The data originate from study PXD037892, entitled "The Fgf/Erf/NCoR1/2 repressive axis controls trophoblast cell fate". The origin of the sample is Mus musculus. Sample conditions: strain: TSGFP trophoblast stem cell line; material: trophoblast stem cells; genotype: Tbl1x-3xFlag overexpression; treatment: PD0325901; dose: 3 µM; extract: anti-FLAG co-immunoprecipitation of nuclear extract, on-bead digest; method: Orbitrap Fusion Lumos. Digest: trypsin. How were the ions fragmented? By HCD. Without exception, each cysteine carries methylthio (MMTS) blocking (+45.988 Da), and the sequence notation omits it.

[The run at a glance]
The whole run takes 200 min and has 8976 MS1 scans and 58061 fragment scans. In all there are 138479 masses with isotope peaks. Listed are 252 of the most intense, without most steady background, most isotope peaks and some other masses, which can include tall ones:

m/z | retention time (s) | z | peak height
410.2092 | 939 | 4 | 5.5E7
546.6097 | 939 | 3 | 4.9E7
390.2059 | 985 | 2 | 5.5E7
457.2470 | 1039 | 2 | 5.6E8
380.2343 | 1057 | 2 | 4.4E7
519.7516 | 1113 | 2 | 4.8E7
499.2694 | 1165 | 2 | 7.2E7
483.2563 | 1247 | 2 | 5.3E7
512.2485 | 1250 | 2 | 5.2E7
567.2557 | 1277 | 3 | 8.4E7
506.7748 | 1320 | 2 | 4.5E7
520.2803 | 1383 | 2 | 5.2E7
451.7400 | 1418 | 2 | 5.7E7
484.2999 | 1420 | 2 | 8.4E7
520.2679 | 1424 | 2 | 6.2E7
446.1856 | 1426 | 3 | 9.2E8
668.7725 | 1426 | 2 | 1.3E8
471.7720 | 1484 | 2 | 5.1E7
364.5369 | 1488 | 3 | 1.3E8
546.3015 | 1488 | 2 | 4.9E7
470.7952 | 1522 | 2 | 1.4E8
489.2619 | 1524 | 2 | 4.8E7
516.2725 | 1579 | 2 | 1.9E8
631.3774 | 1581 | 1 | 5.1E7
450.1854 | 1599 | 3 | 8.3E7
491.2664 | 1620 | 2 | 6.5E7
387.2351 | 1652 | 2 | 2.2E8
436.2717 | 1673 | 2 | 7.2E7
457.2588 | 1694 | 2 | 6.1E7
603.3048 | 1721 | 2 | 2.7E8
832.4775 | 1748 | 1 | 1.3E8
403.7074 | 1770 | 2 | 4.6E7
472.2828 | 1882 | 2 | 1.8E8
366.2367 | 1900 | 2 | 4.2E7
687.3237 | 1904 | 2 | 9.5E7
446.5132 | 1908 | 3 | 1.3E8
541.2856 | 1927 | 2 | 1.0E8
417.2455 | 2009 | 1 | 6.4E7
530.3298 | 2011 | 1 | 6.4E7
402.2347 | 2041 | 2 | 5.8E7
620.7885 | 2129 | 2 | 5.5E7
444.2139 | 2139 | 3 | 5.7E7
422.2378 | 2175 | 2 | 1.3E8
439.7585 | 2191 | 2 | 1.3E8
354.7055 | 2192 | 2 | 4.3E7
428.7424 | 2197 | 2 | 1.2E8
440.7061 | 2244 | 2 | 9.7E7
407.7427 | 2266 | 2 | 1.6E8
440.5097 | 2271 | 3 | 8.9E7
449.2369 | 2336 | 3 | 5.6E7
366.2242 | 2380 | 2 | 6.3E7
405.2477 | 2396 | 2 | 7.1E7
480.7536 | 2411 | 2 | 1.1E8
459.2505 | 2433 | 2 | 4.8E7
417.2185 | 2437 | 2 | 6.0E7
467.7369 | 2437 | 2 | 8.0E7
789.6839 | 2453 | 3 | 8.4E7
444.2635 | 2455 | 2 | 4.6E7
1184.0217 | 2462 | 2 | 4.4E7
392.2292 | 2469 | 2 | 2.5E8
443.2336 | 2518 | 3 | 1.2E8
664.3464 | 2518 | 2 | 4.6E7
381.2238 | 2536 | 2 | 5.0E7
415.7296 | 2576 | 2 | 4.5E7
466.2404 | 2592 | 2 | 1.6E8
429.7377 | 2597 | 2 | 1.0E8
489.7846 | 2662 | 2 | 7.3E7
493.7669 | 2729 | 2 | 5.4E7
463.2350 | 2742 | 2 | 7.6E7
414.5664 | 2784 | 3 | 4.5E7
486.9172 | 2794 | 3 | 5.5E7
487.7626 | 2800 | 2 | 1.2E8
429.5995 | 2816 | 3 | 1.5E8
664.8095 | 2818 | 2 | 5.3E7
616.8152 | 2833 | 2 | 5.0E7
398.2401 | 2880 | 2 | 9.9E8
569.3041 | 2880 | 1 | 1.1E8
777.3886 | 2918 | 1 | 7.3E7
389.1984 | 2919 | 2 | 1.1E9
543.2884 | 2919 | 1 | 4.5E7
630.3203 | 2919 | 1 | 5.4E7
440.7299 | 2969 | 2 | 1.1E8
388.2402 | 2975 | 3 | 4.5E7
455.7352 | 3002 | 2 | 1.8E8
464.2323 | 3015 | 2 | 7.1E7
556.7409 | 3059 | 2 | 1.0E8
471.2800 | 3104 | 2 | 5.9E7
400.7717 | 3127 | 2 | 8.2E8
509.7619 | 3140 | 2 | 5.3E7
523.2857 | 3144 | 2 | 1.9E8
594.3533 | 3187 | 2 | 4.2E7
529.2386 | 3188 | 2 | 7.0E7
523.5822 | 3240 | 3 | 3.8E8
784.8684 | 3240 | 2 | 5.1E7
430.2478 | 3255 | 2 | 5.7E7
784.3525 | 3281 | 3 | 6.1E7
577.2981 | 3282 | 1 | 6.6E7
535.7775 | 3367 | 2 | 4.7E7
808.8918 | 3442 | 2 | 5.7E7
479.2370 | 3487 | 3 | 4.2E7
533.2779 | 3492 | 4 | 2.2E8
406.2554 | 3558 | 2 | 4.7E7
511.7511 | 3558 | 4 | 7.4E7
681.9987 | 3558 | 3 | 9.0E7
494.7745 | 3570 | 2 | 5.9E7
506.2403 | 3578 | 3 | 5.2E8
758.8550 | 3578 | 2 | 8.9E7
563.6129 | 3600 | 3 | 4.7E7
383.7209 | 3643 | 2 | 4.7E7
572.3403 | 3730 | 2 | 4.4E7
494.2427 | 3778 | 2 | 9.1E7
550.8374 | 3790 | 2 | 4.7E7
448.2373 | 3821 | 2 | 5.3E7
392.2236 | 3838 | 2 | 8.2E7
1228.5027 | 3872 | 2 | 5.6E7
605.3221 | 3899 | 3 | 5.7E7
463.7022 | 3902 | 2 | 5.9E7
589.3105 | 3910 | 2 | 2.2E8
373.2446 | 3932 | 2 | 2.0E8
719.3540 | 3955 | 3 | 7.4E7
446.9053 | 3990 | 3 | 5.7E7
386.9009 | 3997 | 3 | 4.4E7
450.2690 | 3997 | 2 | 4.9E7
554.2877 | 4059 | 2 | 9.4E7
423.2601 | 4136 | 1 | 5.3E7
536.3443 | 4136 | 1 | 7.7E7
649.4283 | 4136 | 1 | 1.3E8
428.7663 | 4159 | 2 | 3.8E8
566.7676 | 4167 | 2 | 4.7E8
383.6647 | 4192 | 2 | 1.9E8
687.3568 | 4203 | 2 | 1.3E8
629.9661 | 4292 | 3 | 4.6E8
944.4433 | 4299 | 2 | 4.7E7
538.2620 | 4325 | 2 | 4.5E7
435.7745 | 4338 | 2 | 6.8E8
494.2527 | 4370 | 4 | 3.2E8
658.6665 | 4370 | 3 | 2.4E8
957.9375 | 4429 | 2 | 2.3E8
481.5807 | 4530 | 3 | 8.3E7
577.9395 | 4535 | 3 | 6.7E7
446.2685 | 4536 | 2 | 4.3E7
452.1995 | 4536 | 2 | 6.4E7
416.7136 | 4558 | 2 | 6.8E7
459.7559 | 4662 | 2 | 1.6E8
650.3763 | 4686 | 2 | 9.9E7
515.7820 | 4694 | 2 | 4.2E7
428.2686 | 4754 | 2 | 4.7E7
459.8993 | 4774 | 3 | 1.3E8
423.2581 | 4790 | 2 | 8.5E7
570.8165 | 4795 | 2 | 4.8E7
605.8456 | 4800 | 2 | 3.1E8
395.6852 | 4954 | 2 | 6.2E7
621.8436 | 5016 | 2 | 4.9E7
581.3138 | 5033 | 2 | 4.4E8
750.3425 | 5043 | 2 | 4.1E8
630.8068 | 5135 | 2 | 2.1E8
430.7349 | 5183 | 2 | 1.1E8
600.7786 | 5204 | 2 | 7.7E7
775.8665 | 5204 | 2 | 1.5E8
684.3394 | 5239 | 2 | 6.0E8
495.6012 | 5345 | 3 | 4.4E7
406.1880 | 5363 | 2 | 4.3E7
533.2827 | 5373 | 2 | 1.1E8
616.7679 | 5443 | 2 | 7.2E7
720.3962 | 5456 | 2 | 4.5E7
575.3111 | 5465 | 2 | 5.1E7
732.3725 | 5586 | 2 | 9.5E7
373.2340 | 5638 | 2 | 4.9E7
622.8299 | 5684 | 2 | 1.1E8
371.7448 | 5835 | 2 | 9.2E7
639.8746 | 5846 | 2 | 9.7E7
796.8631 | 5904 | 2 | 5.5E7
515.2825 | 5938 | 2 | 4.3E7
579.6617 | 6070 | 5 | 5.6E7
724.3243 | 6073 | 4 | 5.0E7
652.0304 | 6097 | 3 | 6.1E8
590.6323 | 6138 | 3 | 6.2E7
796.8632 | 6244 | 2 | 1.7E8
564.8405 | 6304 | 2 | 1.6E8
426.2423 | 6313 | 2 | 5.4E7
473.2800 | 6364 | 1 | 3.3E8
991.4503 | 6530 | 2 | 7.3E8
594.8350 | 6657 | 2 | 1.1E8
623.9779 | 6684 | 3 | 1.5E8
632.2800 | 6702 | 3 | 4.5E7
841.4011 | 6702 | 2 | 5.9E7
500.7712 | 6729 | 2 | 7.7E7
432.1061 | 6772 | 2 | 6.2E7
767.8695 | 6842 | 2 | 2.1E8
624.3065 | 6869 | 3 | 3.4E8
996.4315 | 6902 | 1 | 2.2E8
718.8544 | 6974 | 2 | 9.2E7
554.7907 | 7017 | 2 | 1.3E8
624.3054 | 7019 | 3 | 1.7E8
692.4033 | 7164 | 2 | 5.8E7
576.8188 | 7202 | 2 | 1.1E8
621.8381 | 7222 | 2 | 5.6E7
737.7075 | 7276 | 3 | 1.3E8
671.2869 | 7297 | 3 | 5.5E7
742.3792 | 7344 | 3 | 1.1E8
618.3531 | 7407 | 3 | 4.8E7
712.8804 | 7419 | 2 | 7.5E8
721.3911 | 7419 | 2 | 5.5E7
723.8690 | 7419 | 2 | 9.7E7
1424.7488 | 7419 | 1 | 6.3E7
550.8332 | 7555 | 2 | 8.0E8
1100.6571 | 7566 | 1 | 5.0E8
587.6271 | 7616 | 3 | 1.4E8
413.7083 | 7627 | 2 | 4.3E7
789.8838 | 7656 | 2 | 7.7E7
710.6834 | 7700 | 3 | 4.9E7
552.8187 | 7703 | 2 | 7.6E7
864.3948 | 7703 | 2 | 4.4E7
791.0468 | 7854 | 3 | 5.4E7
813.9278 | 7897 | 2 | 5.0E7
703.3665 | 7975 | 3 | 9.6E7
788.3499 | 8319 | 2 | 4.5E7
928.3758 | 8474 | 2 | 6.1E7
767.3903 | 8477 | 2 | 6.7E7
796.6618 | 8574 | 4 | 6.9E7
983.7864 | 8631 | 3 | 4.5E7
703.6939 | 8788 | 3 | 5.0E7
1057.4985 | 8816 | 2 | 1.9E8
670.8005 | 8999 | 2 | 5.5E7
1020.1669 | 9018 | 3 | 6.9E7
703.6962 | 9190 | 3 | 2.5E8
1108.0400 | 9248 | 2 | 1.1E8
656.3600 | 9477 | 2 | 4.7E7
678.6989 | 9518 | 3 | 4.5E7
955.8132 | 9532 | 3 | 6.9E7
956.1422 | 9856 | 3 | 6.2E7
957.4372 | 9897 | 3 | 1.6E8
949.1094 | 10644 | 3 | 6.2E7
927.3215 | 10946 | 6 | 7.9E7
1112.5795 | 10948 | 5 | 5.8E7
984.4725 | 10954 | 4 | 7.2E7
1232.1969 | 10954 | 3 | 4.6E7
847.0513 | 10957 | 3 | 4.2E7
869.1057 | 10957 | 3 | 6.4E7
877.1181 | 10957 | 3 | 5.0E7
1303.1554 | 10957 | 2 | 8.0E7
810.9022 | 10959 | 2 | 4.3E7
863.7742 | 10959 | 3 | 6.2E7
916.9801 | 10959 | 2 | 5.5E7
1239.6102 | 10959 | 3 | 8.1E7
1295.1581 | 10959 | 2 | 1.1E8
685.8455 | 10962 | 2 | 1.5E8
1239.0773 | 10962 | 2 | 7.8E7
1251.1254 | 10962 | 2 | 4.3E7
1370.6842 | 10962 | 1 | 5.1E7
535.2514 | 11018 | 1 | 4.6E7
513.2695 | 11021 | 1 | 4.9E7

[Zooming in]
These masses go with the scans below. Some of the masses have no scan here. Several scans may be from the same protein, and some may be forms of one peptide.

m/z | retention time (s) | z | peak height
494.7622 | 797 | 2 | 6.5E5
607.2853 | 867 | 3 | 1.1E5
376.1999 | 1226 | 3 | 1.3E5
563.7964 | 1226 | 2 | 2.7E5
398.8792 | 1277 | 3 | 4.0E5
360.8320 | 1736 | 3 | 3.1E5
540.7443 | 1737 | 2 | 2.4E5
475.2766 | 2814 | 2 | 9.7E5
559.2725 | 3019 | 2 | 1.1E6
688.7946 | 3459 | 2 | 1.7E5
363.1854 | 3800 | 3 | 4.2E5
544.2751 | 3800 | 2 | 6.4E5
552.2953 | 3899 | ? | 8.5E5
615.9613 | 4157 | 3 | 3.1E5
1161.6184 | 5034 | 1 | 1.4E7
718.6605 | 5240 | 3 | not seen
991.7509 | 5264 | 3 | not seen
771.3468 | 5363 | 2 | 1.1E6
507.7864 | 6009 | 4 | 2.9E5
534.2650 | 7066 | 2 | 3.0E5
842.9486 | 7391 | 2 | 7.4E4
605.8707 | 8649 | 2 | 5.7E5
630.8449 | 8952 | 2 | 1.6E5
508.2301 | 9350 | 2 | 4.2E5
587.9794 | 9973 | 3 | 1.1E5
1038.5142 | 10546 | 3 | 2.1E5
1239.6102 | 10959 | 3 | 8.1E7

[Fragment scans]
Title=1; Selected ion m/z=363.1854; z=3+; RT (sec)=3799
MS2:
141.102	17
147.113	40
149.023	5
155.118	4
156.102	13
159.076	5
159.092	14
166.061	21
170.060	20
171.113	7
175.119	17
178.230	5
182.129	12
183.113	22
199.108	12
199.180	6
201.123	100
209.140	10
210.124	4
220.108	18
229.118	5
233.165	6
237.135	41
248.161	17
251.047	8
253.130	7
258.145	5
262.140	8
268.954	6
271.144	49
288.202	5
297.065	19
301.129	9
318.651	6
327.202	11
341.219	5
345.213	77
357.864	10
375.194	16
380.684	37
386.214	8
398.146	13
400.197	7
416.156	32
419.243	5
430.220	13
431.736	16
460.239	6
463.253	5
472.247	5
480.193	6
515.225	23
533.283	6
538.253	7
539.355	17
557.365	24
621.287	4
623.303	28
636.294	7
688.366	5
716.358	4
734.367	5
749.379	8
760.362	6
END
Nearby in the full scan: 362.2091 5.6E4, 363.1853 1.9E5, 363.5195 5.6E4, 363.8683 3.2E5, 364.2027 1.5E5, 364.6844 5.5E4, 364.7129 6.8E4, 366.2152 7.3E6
Assigned peaks:
| m/z | ion |
|---|---|
| 147.113 | y1 |
| 248.161 | y2 |
| 345.213 | y3 |
| 460.239 | y4 |
| 623.303 | y5 |
| 760.362 | y6 |
| 380.684 | y6++ |
| 430.220 | y7++ |
| 229.118 | b2 |
| 327.202 | y3-H2O |
| 201.123 | a2 |
| 400.197 | int VHY |
| 416.156 | int HYD |
| 515.225 | int VHYD |
What it could be:
1. DIVHYDPTK (0.99)
Source protein: Nucleolar protein 8 (Nol8, Q3UHX0)
Apparently also in the isolation window: QVLIRPCSK, charge 3, m/z 363.87; its peaks: b3 341.219, y4 480.193, y5 636.294, y6 749.379

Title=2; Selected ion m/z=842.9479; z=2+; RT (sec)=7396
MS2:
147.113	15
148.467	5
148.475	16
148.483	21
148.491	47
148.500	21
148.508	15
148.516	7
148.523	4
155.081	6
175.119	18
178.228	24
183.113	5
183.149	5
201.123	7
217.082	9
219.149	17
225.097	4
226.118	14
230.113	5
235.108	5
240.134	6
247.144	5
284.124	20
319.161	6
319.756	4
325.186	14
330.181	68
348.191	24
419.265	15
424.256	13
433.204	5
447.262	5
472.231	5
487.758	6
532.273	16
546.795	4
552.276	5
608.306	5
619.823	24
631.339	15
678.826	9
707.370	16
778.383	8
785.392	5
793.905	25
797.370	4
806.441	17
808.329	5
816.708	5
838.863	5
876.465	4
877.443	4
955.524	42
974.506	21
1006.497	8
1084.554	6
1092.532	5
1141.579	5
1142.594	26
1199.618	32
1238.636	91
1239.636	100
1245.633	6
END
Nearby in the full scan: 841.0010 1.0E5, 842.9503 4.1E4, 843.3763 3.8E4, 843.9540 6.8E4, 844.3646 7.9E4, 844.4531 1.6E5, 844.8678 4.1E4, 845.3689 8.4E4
Assigned peaks:
| m/z | ion |
|---|---|
| 147.113 | y1 |
| 433.204 | y4 |
| 532.273 | y5 |
| 631.339 | y6 |
| 955.524 | y9 |
| 1084.554 | y10 |
| 1141.579 | y11 |
| 1238.636 | y12 |
| 619.823 | y12++ |
| 201.123 | b2 |
| 348.191 | b3 |
| 447.262 | b4 |
| 183.113 | b2-H2O |
| 330.181 | b3-H2O |
| 419.265 | a4 |
| 284.124 | int PGE |
| 325.186 | int PQV |
| 424.256 | int PQVV |
| 608.306 | int PGEPQV |
| 1239.636 | y12 M+1 |
What it could be:
1. LSFVPGEPQVVVGNDK (0.99)
Source protein: Chromosome-associated kinesin KIF4 (Kif4, P33174)

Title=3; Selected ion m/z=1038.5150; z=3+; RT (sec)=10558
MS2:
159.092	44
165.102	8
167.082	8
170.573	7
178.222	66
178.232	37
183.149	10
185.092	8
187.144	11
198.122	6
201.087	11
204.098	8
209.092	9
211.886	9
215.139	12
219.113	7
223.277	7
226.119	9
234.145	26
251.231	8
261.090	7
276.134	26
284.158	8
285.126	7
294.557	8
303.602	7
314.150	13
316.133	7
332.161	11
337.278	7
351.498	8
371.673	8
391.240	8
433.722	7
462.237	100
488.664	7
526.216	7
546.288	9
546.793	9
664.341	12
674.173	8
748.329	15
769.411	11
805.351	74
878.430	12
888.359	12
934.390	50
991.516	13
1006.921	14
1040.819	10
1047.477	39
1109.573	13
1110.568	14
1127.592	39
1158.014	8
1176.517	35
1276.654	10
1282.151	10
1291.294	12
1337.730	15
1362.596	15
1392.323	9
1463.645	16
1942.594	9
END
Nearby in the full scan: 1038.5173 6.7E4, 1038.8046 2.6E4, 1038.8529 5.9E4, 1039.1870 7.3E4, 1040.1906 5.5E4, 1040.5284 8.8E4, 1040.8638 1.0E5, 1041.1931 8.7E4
Assigned peaks:
| m/z | ion |
|---|---|
| 234.145 | y2 |
| 462.237 | y4 |
| 748.329 | y7 |
| 805.351 | y8 |
| 934.390 | y9 |
| 1047.477 | y10 |
| 1176.517 | y11 |
| 1362.596 | y12 |
| 1463.645 | y13 |
| 1127.592 | b10 |
| 1337.730 | b12 |
| 769.411 | b14++ |
| 1109.573 | b10-H2O |
| 1110.568 | b10-NH3 |
| 187.144 | int LT-CO |
| 201.087 | int AE |
| 215.139 | int LT |
| 316.133 | int PMS |
| 159.092 | W immonium |
What it could be:
1. KIPENLTETTPIAELTWELEGGNDPMSK (0.90)
Source protein: Nucleolar protein 8 (Nol8, Q3UHX0)

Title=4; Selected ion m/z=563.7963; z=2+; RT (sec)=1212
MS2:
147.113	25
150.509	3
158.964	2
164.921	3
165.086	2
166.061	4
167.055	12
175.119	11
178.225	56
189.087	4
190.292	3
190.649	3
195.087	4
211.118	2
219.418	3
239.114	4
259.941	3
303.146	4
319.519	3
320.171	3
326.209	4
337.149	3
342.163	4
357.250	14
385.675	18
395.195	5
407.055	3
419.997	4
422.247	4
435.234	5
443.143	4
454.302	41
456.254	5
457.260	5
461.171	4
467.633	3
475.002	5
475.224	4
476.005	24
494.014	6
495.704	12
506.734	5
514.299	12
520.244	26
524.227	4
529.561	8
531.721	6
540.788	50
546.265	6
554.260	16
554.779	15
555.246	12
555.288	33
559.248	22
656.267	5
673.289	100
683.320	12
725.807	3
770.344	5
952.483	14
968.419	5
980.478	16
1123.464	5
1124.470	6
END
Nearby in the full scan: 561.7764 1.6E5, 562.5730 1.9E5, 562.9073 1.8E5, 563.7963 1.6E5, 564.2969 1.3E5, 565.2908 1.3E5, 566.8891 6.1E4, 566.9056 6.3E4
Assigned peaks:
| m/z | ion |
|---|---|
| 147.113 | y1 |
| 357.250 | y3 |
| 454.302 | y4 |
| 559.248 | b5 |
| 673.289 | b6 |
| 337.149 | b6++ |
| 770.344 | b7 |
| 385.675 | b7++ |
| 980.478 | b9 |
| 656.267 | b6-NH3 |
| 952.483 | a9 |
| 555.288 | parent-NH3++ |
What it could be:
1. RESGENPPLK (0.90)
Source protein: Chromosome-associated kinesin KIF4 (Kif4, P33174)

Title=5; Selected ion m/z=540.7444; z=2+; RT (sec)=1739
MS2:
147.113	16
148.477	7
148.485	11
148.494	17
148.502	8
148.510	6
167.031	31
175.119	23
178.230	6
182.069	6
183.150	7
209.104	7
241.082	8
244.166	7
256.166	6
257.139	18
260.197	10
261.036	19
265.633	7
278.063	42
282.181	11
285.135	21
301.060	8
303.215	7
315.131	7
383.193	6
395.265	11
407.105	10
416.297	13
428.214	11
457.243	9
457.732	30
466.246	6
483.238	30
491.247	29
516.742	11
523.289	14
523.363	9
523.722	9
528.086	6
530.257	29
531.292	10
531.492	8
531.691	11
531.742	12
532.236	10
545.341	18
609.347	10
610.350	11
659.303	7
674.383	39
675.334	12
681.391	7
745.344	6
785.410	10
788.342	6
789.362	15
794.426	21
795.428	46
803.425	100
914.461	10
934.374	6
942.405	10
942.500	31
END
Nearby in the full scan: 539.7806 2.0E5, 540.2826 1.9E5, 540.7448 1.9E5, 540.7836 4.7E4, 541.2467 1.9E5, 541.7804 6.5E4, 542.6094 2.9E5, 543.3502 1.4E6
Assigned peaks:
| m/z | ion |
|---|---|
| 147.113 | y1 |
| 303.215 | y2 |
| 416.297 | y3 |
| 545.341 | y4 |
| 674.383 | y5 |
| 803.425 | y6 |
| 466.246 | y7++ |
| 278.063 | b2 |
| 407.105 | b3 |
| 934.374 | b7 |
| 785.410 | y6-H2O |
| 914.461 | y7-NH3 |
| 457.243 | y7-H2O++ |
| 457.732 | y7-NH3++ |
| 261.036 | b2-NH3 |
| 531.742 | parent-H2O++ |
| 532.236 | parent-NH3++ |
What it could be:
1. CQEEELRK (0.99)
Source protein: Chromosome-associated kinesin KIF4 (Kif4, P33174)

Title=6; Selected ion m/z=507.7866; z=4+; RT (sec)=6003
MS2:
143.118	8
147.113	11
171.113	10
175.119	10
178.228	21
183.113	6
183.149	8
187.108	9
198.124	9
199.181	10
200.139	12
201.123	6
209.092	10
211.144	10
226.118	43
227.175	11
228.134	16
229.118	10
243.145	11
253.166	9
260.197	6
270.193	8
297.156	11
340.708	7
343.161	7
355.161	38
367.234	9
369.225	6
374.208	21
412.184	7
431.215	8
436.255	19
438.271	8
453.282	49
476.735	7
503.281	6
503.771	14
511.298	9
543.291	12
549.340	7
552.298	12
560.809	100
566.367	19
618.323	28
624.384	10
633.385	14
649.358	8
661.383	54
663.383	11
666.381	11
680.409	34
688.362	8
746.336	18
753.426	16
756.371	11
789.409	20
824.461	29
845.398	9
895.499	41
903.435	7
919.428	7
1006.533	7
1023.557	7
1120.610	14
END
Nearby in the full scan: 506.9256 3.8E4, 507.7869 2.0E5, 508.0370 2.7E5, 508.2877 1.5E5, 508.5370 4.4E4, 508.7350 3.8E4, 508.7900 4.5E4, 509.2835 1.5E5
Assigned peaks:
| m/z | ion |
|---|---|
| 147.113 | y1 |
| 260.197 | y2 |
| 511.298 | y4 |
| 624.384 | y5 |
| 753.426 | y6 |
| 824.461 | y7 |
| 895.499 | y8 |
| 1023.557 | y9 |
| 1120.610 | y10 |
| 560.809 | y10++ |
| 374.208 | y10+++ |
| 618.323 | y11++ |
| 243.145 | b2 |
| 453.282 | b4 |
| 566.367 | b5 |
| 680.409 | b6 |
| 340.708 | b6++ |
| 1006.533 | y9-NH3 |
| 503.771 | y9-NH3++ |
| 552.298 | y10-NH3++ |
| 226.118 | b2-NH3 |
| 436.255 | b4-NH3 |
| 549.340 | b5-NH3 |
| 663.383 | b6-NH3 |
| 183.149 | int PI-CO |
| 199.181 | int II-CO |
| 200.139 | int IN-CO |
| 201.123 | int ID-CO |
| 211.144 | int PI |
| 227.175 | int II |
| 228.134 | int IN |
| 229.118 | int ID |
| 297.156 | int PQA |
| 343.161 | int NID |
| 412.184 | int DPQA |
| 438.271 | int PIIN |
| 666.381 | int PIINID |
What it could be:
1. NKPIINIDPQAAELNHLK (0.99)
Source protein: Chromosome-associated kinesin KIF4 (Kif4, P33174)

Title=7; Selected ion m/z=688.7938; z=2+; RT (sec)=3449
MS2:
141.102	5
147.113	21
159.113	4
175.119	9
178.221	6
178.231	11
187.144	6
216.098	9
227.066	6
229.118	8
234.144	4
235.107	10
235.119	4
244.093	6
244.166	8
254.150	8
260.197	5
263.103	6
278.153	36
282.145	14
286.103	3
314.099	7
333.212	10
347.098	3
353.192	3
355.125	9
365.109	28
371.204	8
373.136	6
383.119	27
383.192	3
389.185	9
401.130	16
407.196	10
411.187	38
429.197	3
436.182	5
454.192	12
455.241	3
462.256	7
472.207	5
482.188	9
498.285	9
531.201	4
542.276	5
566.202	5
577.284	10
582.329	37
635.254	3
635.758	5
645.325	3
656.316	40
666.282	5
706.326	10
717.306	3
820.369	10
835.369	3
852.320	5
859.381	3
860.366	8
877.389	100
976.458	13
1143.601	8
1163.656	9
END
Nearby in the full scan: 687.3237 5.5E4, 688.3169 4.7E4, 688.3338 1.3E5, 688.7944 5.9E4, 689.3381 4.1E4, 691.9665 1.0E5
Assigned peaks:
| m/z | ion |
|---|---|
| 147.113 | y1 |
| 333.212 | y3 |
| 462.256 | y4 |
| 577.284 | y5 |
| 706.326 | y6 |
| 820.369 | y7 |
| 877.389 | y8 |
| 976.458 | y9 |
| 227.066 | b2 |
| 314.099 | b3 |
| 401.130 | b4 |
| 859.381 | y8-H2O |
| 860.366 | y8-NH3 |
| 383.119 | b4-H2O |
| 482.188 | b5-H2O |
| 286.103 | a3 |
| 373.136 | a4 |
What it could be:
1. [Gln->pyro-Glu]-QDSSVGNEDESVK (0.99)
Source protein: Gem-associated protein 5 (Gemin5, Q8BX17)

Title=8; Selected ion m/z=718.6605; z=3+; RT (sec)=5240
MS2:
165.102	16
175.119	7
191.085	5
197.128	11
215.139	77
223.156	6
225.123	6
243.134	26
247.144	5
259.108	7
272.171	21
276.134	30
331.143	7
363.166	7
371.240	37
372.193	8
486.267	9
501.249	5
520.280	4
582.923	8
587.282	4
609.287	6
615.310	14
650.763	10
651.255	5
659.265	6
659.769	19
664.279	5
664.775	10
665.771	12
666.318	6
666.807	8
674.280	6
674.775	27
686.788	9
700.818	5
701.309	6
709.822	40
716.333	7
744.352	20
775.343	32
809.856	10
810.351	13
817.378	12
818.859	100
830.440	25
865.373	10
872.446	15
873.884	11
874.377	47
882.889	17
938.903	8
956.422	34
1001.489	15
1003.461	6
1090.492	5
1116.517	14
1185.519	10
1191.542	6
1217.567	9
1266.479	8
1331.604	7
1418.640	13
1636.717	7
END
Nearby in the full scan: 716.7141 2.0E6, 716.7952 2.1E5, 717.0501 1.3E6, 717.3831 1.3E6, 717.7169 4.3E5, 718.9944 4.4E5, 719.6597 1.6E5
Assigned peaks:
| m/z | ion |
|---|---|
| 175.119 | y1 |
| 272.171 | y2 |
| 371.240 | y3 |
| 486.267 | y4 |
| 615.310 | y5 |
| 744.352 | y6 |
| 872.446 | y7 |
| 1001.489 | y8 |
| 501.249 | y8++ |
| 1116.517 | y9 |
| 1217.567 | y10 |
| 609.287 | y10++ |
| 1331.604 | y11 |
| 1418.640 | y12 |
| 709.822 | y12++ |
| 775.343 | y13++ |
| 1636.717 | y14 |
| 818.859 | y14++ |
| 882.889 | y15++ |
| 956.422 | y16++ |
| 243.134 | b2 |
| 700.818 | y12-H2O++ |
| 701.309 | y12-NH3++ |
| 809.856 | y14-H2O++ |
| 810.351 | y14-NH3++ |
| 873.884 | y15-H2O++ |
| 874.377 | y15-NH3++ |
| 225.123 | b2-H2O |
| 372.193 | b3-H2O |
| 587.282 | b5-H2O |
| 215.139 | a2 |
| 197.128 | int VP |
| 276.134 | int FQ |
| 363.166 | int FQS |
What it could be:
1. EIFQSMSNTDEKEEDVPR (0.99)
Source protein: Nucleolar protein 8 (Nol8, Q3UHX0)

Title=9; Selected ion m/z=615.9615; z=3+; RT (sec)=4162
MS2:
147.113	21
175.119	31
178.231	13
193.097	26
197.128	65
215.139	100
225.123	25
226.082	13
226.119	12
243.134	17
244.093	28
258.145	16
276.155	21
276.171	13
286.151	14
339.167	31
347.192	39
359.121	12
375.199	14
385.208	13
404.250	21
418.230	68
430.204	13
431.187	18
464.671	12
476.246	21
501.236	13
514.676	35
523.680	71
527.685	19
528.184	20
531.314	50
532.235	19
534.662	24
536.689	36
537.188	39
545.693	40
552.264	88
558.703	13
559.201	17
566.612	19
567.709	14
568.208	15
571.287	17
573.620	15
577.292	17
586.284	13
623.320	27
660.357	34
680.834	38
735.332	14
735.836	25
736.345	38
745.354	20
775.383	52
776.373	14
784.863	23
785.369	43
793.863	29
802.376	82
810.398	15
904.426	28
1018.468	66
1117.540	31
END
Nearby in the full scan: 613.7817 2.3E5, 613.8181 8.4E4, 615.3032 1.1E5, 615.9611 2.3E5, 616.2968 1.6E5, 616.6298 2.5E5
Assigned peaks:
| m/z | ion |
|---|---|
| 147.113 | y1 |
| 276.155 | y2 |
| 347.192 | y3 |
| 418.230 | y4 |
| 531.314 | y5 |
| 660.357 | y6 |
| 775.383 | y7 |
| 904.426 | y8 |
| 1018.468 | y9 |
| 1117.540 | y10 |
| 623.320 | y11++ |
| 680.834 | y12++ |
| 745.354 | y13++ |
| 802.376 | y14++ |
| 243.134 | b2 |
| 258.145 | y2-H2O |
| 736.345 | y13-H2O++ |
| 793.863 | y14-NH3++ |
| 225.123 | b2-H2O |
| 339.167 | b3-H2O |
| 810.398 | b7-H2O |
| 215.139 | a2 |
| 226.082 | int NE-H2O |
| 244.093 | int NE |
| 359.121 | int NED |
| 385.208 | int ELAA |
What it could be:
1. ELNEDKVNEDELAAEK (0.99)
Source protein: Nucleolar protein 8 (Nol8, Q3UHX0)

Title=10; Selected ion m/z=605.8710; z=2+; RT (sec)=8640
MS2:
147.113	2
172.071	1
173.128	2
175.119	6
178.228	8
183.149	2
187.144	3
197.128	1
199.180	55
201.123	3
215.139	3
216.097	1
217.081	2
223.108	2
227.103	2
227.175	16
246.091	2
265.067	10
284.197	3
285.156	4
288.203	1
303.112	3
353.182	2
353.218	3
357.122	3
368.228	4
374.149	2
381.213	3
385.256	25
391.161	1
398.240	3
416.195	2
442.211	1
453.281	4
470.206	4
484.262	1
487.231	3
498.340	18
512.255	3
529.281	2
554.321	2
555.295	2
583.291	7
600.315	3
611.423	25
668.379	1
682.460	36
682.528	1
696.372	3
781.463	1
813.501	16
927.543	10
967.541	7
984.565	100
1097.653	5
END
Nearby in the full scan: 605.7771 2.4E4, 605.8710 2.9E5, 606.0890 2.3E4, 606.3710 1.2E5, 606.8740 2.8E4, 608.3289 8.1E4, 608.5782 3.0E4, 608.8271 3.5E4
Assigned peaks:
| m/z | ion |
|---|---|
| 175.119 | y1 |
| 288.203 | y2 |
| 385.256 | y3 |
| 498.340 | y4 |
| 611.423 | y5 |
| 682.460 | y6 |
| 813.501 | y7 |
| 927.543 | y8 |
| 984.565 | y9 |
| 1097.653 | y10 |
| 227.175 | b2 |
| 284.197 | b3 |
| 398.240 | b4 |
| 529.281 | b5 |
| 600.315 | b6 |
| 368.228 | y3-NH3 |
| 967.541 | y9-NH3 |
| 381.213 | b4-NH3 |
| 512.255 | b5-NH3 |
| 583.291 | b6-NH3 |
| 696.372 | b7-NH3 |
| 199.180 | a2 |
| 172.071 | int GN |
| 246.091 | int NM |
| 285.156 | int IGN |
| 303.112 | int GNM |
| 374.149 | int GNMA |
| 416.195 | int IGNM |
What it could be:
1. LIGNMALLPLR (0.99)
Source protein: Actin-related protein 2/3 complex subunit 3 (Arpc3, Q9JM76)

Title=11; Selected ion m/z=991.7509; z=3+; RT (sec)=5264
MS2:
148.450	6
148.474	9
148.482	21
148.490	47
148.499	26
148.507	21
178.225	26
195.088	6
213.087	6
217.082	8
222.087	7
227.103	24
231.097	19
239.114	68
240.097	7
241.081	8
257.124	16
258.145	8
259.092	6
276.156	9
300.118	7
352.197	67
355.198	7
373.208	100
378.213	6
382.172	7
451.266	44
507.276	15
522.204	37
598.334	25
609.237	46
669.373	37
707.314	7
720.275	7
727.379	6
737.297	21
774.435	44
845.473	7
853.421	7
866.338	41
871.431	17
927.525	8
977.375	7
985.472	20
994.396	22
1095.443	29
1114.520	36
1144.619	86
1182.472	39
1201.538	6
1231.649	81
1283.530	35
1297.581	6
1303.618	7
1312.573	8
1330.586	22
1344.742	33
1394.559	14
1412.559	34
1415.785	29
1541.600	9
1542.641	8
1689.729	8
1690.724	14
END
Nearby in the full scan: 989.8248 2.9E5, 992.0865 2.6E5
Assigned peaks:
| m/z | ion |
|---|---|
| 276.156 | y2 |
| 373.208 | y3 |
| 522.204 | y4 |
| 609.237 | y5 |
| 737.297 | y6 |
| 866.338 | y7 |
| 994.396 | y8 |
| 1095.443 | y9 |
| 1182.472 | y10 |
| 1283.530 | y11 |
| 1412.559 | y12 |
| 1541.600 | y13 |
| 239.114 | b2 |
| 352.197 | b3 |
| 451.266 | b4 |
| 598.334 | b5 |
| 669.373 | b6 |
| 871.431 | b8 |
| 985.472 | b9 |
| 1114.520 | b10 |
| 1201.538 | b11 |
| 1330.586 | b12 |
| 1689.729 | b15 |
| 258.145 | y2-H2O |
| 355.198 | y3-H2O |
| 720.275 | y6-NH3 |
| 977.375 | y8-NH3 |
| 1394.559 | y12-H2O |
| 853.421 | b8-H2O |
| 1312.573 | b12-H2O |
| 707.314 | b13-H2O++ |
| 213.087 | int ET-H2O |
| 217.082 | int ES |
| 227.103 | int PE |
| 231.097 | int ET |
| 241.081 | int EE-H2O |
| 259.092 | int EE |
| 1690.724 | b15 M+1 |
What it could be:
1. THIVFASDNESETEETSTQEQSCPEK with an M+1 precursor (0.99)
Source protein: Nucleolar protein 8 (Nol8, Q3UHX0)

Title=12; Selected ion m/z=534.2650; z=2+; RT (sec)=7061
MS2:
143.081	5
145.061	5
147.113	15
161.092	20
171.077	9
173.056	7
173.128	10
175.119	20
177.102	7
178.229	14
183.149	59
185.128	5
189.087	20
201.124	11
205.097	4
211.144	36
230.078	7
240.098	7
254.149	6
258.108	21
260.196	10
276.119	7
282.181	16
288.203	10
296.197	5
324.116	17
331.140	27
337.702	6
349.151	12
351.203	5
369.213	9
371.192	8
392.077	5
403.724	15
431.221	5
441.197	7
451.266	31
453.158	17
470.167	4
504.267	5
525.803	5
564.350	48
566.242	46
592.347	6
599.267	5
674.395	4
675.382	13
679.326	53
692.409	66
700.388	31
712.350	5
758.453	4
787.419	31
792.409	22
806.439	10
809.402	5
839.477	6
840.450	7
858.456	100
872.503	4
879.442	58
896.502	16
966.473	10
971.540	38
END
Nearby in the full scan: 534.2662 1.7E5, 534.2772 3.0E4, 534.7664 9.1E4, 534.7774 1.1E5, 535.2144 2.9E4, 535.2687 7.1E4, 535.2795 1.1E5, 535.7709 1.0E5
Assigned peaks:
| m/z | ion |
|---|---|
| 175.119 | y1 |
| 324.116 | y2 |
| 453.158 | y3 |
| 566.242 | y4 |
| 679.326 | y5 |
| 792.409 | y6 |
| 879.442 | y7 |
| 966.473 | y8 |
| 189.087 | b2 |
| 276.119 | b3 |
| 431.221 | y7-H2O++ |
| 171.077 | b2-H2O |
| 258.108 | b3-H2O |
| 371.192 | b4-H2O |
| 161.092 | a2 |
What it could be:
1. TSSLLLECR (0.99)
Source protein: Nucleolar protein 8 (Nol8, Q3UHX0)

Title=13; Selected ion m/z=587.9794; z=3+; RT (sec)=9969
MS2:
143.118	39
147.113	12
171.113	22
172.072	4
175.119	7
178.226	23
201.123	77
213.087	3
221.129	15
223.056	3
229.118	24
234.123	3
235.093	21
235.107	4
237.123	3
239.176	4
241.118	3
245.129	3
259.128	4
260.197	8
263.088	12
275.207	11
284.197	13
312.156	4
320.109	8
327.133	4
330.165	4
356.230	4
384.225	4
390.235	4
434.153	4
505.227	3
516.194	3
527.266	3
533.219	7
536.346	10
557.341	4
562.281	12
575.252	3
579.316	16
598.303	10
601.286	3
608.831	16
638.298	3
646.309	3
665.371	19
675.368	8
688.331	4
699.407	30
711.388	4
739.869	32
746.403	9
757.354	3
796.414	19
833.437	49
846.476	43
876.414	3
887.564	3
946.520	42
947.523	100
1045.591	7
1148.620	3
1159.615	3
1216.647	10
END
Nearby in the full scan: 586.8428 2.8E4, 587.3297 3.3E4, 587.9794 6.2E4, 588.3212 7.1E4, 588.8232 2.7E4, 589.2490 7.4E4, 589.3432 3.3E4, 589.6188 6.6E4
Assigned peaks:
| m/z | ion |
|---|---|
| 147.113 | y1 |
| 275.207 | y2 |
| 390.235 | y3 |
| 562.281 | y5 |
| 675.368 | y6 |
| 746.403 | y7 |
| 833.437 | y8 |
| 946.520 | y9 |
| 1045.591 | y10 |
| 1216.647 | y12 |
| 608.831 | y12++ |
| 665.371 | y13++ |
| 739.869 | y14++ |
| 796.414 | y15++ |
| 171.113 | b2 |
| 284.197 | b3 |
| 143.118 | a2 |
| 320.109 | int CLG |
| 384.225 | int LGNV |
| 434.153 | int CLGN |
What it could be:
1. GLLCLGNVISALGDDKK (0.99)
Source protein: Chromosome-associated kinesin KIF4 (Kif4, P33174)
Apparently also in the isolation window: DLTFYYLIK, charge 2, m/z 588.32; its peaks: b2 229.118, y2 260.197, b3 330.165, y4 536.346, y5 699.407, y6 846.476, y7 947.523

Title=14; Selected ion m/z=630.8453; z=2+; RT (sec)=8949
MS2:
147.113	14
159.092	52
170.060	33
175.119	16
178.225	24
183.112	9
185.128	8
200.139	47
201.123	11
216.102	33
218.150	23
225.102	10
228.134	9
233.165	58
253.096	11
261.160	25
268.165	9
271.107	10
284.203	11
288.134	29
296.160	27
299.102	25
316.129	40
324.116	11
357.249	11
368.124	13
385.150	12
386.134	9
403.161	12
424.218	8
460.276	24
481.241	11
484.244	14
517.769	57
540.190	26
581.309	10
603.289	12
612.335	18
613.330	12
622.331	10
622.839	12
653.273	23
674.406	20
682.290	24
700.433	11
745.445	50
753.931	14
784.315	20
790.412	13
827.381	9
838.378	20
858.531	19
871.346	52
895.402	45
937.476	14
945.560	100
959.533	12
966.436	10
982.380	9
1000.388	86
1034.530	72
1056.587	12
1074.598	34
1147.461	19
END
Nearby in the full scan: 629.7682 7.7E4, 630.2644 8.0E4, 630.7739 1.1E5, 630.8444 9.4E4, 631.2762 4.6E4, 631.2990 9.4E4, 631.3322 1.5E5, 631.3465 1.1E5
Assigned peaks:
| m/z | ion |
|---|---|
| 147.113 | y1 |
| 218.150 | y2 |
| 460.276 | y4 |
| 674.406 | y6 |
| 745.445 | y7 |
| 858.531 | y8 |
| 945.560 | y9 |
| 1074.598 | y10 |
| 316.129 | b2 |
| 403.161 | b3 |
| 200.139 | y2-H2O |
| 201.123 | y2-NH3 |
| 1056.587 | y10-H2O |
| 385.150 | b3-H2O |
| 288.134 | a2 |
| 622.331 | parent-NH3++ |
| 159.092 | W immonium |
| 622.839 | parent-NH3++ M+1 |
What it could be:
1. WESIATILEAK (0.99)
Source protein: Chromosome-associated kinesin KIF4 (Kif4, P33174)

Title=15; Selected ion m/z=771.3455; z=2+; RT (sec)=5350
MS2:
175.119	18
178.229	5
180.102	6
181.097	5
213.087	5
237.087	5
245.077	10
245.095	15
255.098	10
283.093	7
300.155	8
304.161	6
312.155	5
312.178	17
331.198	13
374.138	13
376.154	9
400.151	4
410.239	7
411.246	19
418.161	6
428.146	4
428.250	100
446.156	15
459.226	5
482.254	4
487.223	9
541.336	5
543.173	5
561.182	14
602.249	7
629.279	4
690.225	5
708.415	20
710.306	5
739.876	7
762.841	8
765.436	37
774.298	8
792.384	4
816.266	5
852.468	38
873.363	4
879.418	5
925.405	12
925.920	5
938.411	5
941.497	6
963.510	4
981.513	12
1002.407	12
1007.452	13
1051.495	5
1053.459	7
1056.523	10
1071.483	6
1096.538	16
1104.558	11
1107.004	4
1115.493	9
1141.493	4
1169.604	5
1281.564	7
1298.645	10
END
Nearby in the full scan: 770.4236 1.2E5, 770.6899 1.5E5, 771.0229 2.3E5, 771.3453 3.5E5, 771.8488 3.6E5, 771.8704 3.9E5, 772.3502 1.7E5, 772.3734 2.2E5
Assigned peaks:
| m/z | ion |
|---|---|
| 175.119 | y1 |
| 304.161 | y2 |
| 710.306 | y6 |
| 925.405 | y8 |
| 1053.459 | y9 |
| 1281.564 | y11 |
| 376.154 | b3 |
| 312.155 | b3-CH4SO |
| 762.841 | parent-NH3++ |
What it could be:
1. LM[Oxidation]DLQSQFGSDER (0.90)
Source protein: Nucleolar protein 8 (Nol8, Q3UHX0)

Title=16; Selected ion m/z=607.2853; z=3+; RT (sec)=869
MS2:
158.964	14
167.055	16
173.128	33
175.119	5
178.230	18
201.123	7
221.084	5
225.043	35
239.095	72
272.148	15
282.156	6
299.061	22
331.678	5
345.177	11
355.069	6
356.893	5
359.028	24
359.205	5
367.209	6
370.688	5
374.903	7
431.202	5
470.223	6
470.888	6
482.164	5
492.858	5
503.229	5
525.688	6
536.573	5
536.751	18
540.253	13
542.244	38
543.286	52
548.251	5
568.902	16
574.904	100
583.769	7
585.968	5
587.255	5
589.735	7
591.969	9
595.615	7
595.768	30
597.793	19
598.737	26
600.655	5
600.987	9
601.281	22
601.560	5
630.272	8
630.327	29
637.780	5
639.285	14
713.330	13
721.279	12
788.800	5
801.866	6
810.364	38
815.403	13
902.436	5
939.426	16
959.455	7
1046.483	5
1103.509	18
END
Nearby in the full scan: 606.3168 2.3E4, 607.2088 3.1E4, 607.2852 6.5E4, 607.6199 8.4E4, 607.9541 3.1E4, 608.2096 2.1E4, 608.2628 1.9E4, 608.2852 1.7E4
Assigned peaks:
| m/z | ion |
|---|---|
| 175.119 | y1 |
| 359.205 | y3 |
| 543.286 | y5 |
| 272.148 | y5++ |
| 630.327 | y6 |
| 815.403 | y8 |
| 902.436 | y9 |
| 959.455 | y10 |
| 1046.483 | y11 |
| 1103.509 | y12 |
| 713.330 | y15++ |
| 810.364 | y17++ |
| 201.123 | b2 |
| 431.202 | b9++ |
| 503.229 | b11++ |
| 595.768 | b13++ |
| 639.285 | b14++ |
| 370.688 | y7-H2O++ |
| 587.255 | b13-NH3++ |
| 630.272 | b14-H2O++ |
| 173.128 | a2 |
| 601.281 | parent-H2O+++ |
What it could be:
1. SLGHGQHGSGSGQSPSPSR (0.99)
Source protein: Hornerin (HRNR, Q86YZ3, Homo sapiens), a common contaminant

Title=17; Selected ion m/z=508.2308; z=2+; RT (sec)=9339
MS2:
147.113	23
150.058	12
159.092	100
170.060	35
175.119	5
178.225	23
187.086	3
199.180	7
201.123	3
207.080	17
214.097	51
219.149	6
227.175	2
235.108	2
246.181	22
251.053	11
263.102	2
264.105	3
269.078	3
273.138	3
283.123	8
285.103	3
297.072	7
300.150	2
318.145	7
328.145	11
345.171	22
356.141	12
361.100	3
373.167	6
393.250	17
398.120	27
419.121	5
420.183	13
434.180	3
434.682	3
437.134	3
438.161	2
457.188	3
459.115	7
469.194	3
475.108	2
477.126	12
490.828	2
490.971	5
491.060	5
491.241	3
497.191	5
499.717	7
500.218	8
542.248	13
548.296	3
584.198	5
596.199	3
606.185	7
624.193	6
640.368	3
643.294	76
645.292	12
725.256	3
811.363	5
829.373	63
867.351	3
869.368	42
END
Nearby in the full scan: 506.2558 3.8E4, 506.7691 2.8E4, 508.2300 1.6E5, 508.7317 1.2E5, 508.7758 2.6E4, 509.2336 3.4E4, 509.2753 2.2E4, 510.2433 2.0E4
Assigned peaks:
| m/z | ion |
|---|---|
| 147.113 | y1 |
| 246.181 | y2 |
| 393.250 | y3 |
| 542.248 | y4 |
| 643.294 | y5 |
| 829.373 | y6 |
| 373.167 | b2 |
| 811.363 | y6-H2O |
| 345.171 | a2 |
| 499.717 | parent-NH3++ |
| 251.053 | int TC |
| 269.078 | int CF-CO |
| 297.072 | int CF |
| 398.120 | int TCF |
| 419.121 | int WTC-H2O |
| 437.134 | int WTC |
| 497.191 | int TCFV |
| 584.198 | int WTCF |
| 159.092 | W immonium |
| 500.218 | parent-NH3++ M+1 |
What it could be:
1. WWTCFVK (0.99)
Source protein: Actin-related protein 2/3 complex subunit 3 (Arpc3, Q9JM76)

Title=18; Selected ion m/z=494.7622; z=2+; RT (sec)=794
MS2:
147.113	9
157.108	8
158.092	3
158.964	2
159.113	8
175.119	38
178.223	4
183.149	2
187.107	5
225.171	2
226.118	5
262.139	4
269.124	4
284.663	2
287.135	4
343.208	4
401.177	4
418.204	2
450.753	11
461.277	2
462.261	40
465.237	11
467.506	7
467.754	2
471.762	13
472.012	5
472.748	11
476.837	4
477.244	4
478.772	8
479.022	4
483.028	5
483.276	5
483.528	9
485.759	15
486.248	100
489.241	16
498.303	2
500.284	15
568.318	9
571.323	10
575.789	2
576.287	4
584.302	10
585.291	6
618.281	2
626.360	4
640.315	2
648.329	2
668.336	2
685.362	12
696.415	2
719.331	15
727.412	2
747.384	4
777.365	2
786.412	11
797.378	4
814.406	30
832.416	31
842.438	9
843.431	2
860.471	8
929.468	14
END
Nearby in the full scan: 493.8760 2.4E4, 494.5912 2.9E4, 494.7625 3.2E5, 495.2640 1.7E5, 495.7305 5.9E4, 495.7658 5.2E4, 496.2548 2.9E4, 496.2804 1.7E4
Assigned peaks:
| m/z | ion |
|---|---|
| 175.119 | y1 |
| 418.204 | y3 |
| 489.241 | y4 |
| 618.281 | y5 |
| 719.331 | y6 |
| 832.416 | y7 |
| 500.284 | b4 |
| 571.323 | b5 |
| 685.362 | b6 |
| 814.406 | b7 |
| 157.108 | y1-H2O |
| 158.092 | y1-NH3 |
| 287.135 | y2-NH3 |
| 401.177 | y3-NH3 |
| 668.336 | b6-NH3 |
| 797.378 | b7-NH3 |
| 786.412 | a7 |
| 485.759 | parent-H2O++ |
| 486.248 | parent-NH3++ |
What it could be:
1. RLTEANER (0.99)
Source protein: Gem-associated protein 5 (Gemin5, Q8BX17)

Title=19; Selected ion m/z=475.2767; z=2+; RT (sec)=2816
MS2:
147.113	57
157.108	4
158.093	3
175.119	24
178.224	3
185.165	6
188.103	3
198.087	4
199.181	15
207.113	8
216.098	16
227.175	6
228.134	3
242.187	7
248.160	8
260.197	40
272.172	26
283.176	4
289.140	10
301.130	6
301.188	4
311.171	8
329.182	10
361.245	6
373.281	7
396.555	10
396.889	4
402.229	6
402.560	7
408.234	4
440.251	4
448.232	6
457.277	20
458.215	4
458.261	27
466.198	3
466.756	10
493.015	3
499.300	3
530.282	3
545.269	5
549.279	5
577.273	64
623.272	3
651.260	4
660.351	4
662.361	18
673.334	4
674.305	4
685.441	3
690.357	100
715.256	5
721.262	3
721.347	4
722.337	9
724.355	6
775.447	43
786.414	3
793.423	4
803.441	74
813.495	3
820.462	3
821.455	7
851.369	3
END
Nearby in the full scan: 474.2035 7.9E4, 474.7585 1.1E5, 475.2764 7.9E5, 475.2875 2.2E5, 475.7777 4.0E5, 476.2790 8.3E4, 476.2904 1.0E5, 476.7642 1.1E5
Assigned peaks:
| m/z | ion |
|---|---|
| 147.113 | y1 |
| 260.197 | y2 |
| 373.281 | y3 |
| 448.232 | b3 |
| 577.273 | b4 |
| 289.140 | b4++ |
| 690.357 | b5 |
| 803.441 | b6 |
| 242.187 | y2-H2O |
| 673.334 | b5-NH3 |
| 786.414 | b6-NH3 |
| 549.279 | a4 |
| 662.361 | a5 |
| 775.447 | a6 |
| 199.181 | int LL-CO |
| 227.175 | int LL |
What it could be:
1. RQYELLK (0.85)
Source protein: Chromosome-associated kinesin KIF4 (Kif4, P33174)

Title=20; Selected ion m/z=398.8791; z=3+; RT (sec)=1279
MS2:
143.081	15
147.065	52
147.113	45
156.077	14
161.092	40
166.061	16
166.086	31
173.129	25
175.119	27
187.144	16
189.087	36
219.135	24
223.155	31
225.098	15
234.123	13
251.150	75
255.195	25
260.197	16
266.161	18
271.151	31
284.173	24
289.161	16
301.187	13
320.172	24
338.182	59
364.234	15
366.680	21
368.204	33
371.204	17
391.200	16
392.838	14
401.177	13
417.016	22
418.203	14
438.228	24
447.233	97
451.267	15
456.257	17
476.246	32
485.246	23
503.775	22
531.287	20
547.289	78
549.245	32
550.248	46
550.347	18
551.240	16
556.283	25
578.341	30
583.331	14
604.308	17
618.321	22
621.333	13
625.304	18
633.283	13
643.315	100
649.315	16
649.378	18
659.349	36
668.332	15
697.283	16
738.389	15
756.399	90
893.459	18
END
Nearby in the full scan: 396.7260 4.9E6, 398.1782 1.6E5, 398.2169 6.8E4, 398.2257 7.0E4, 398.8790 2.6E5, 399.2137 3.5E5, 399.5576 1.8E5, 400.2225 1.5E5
Assigned peaks:
| m/z | ion |
|---|---|
| 147.113 | y1 |
| 284.173 | y2 |
| 371.204 | y3 |
| 485.246 | y4 |
| 556.283 | y5 |
| 643.315 | y6 |
| 756.399 | y7 |
| 893.459 | y8 |
| 447.233 | y8++ |
| 503.775 | y9++ |
| 547.289 | y10++ |
| 189.087 | b2 |
| 266.161 | y2-H2O |
| 234.123 | y4-H2O++ |
| 625.304 | y6-H2O |
| 738.389 | y7-H2O |
| 438.228 | y8-H2O++ |
| 621.333 | b6-H2O |
| 161.092 | a2 |
| 223.155 | int LH-CO |
| 225.098 | int SH |
| 251.150 | int LH |
| 320.172 | int SLH-H2O |
| 338.182 | int SLH |
| 364.234 | int LHL |
| 451.267 | int SLHL |
What it could be:
1. TSLHLSANSHK (0.99)
Source protein: Nucleolar protein 8 (Nol8, Q3UHX0)

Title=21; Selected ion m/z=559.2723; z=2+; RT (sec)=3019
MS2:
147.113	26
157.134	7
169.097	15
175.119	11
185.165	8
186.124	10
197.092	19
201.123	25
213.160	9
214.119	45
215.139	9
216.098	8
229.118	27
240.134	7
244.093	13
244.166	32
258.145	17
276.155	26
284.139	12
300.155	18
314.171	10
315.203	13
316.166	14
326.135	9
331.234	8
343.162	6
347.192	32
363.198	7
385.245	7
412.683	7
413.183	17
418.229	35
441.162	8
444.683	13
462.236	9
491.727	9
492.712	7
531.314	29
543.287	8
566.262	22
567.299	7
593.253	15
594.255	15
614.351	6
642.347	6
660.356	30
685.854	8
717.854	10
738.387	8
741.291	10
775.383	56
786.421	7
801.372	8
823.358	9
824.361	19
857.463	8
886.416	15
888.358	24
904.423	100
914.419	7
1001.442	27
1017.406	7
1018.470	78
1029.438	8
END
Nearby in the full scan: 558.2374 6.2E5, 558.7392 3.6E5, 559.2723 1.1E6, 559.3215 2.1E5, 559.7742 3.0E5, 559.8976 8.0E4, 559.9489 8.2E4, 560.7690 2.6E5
Relative to scan 9, this peptide measures about 728.33 Da lighter. Shared peaks include that scan's y2, y3, y4, y5, y6, y7, y8 and y9.
Assigned peaks:
| m/z | ion |
|---|---|
| 147.113 | y1 |
| 276.155 | y2 |
| 347.192 | y3 |
| 418.229 | y4 |
| 531.314 | y5 |
| 660.356 | y6 |
| 775.383 | y7 |
| 904.423 | y8 |
| 1018.470 | y9 |
| 214.119 | b2 |
| 343.162 | b3 |
| 258.145 | y2-H2O |
| 642.347 | y6-H2O |
| 886.416 | y8-H2O |
| 1001.442 | y9-NH3 |
| 197.092 | b2-NH3 |
| 326.135 | b3-NH3 |
| 441.162 | b4-NH3 |
| 186.124 | a2 |
| 216.098 | int NE-CO |
| 244.093 | int NE |
| 314.171 | int ELA |
What it could be:
1. VNEDELAAEK (0.99)
Source protein: Nucleolar protein 8 (Nol8, Q3UHX0)

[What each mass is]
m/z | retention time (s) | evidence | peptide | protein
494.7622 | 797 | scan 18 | RLTEANER | Gemin5
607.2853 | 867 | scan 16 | SLGHGQHGSGSGQSPSPSR | HRNR of Homo sapiens, a contaminant
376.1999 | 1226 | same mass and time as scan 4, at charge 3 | RESGENPPLK | Kif4
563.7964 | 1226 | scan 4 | RESGENPPLK | Kif4
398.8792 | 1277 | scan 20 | TSLHLSANSHK | Nol8
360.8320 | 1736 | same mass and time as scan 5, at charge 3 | CQEEELRK | Kif4
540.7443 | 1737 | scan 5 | CQEEELRK | Kif4
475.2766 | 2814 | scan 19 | RQYELLK | Kif4
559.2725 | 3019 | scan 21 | VNEDELAAEK | Nol8
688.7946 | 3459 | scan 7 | [Gln->pyro-Glu]-QDSSVGNEDESVK | Gemin5
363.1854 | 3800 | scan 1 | DIVHYDPTK | Nol8
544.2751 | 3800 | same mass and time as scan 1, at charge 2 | DIVHYDPTK | Nol8
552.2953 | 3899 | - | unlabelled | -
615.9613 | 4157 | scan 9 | ELNEDKVNEDELAAEK | Nol8
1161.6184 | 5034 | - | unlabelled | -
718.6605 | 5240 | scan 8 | EIFQSMSNTDEKEEDVPR | Nol8
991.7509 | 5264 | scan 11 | THIVFASDNESETEETSTQEQSCPEK with an M+1 precursor | Nol8
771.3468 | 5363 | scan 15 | LM[Oxidation]DLQSQFGSDER | Nol8
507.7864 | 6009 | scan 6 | NKPIINIDPQAAELNHLK | Kif4
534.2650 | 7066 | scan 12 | TSSLLLECR | Nol8
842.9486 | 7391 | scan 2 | LSFVPGEPQVVVGNDK | Kif4
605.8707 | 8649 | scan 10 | LIGNMALLPLR | Arpc3
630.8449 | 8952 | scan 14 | WESIATILEAK | Kif4
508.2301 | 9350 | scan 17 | WWTCFVK | Arpc3
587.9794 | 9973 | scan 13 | GLLCLGNVISALGDDKK | Kif4
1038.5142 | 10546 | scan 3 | KIPENLTETTPIAELTWELEGGNDPMSK | Nol8
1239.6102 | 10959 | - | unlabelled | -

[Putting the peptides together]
- Scans 1, 3, 8, 9, 11, 12, 15, 20 and 21: 9 peptides of Nucleolar protein 8 (Nol8, Q3UHX0). These scans cover residues 177-204, 661-671, 777-802, 848-860, 878-893, 924-932, 980-997 and 1126-1134 of its 1147 residues.
- Scans 2, 4, 5, 6, 13, 14 and 19: 7 peptides of Chromosome-associated kinesin KIF4 (Kif4, P33174). These scans cover residues 32-47, 267-283, 339-356, 683-689, 786-795, 855-865 and 966-973 of its 1231 residues.
- Scans 7 and 18: 2 peptides of Gem-associated protein 5 (Gemin5, Q8BX17). These scans cover residues 755-767 and 1431-1438 of its 1502 residues.
- Scans 10 and 17: 2 peptides of Actin-related protein 2/3 complex subunit 3 (Arpc3, Q9JM76). These scans cover residues 15-25 and 159-165 of its 178 residues.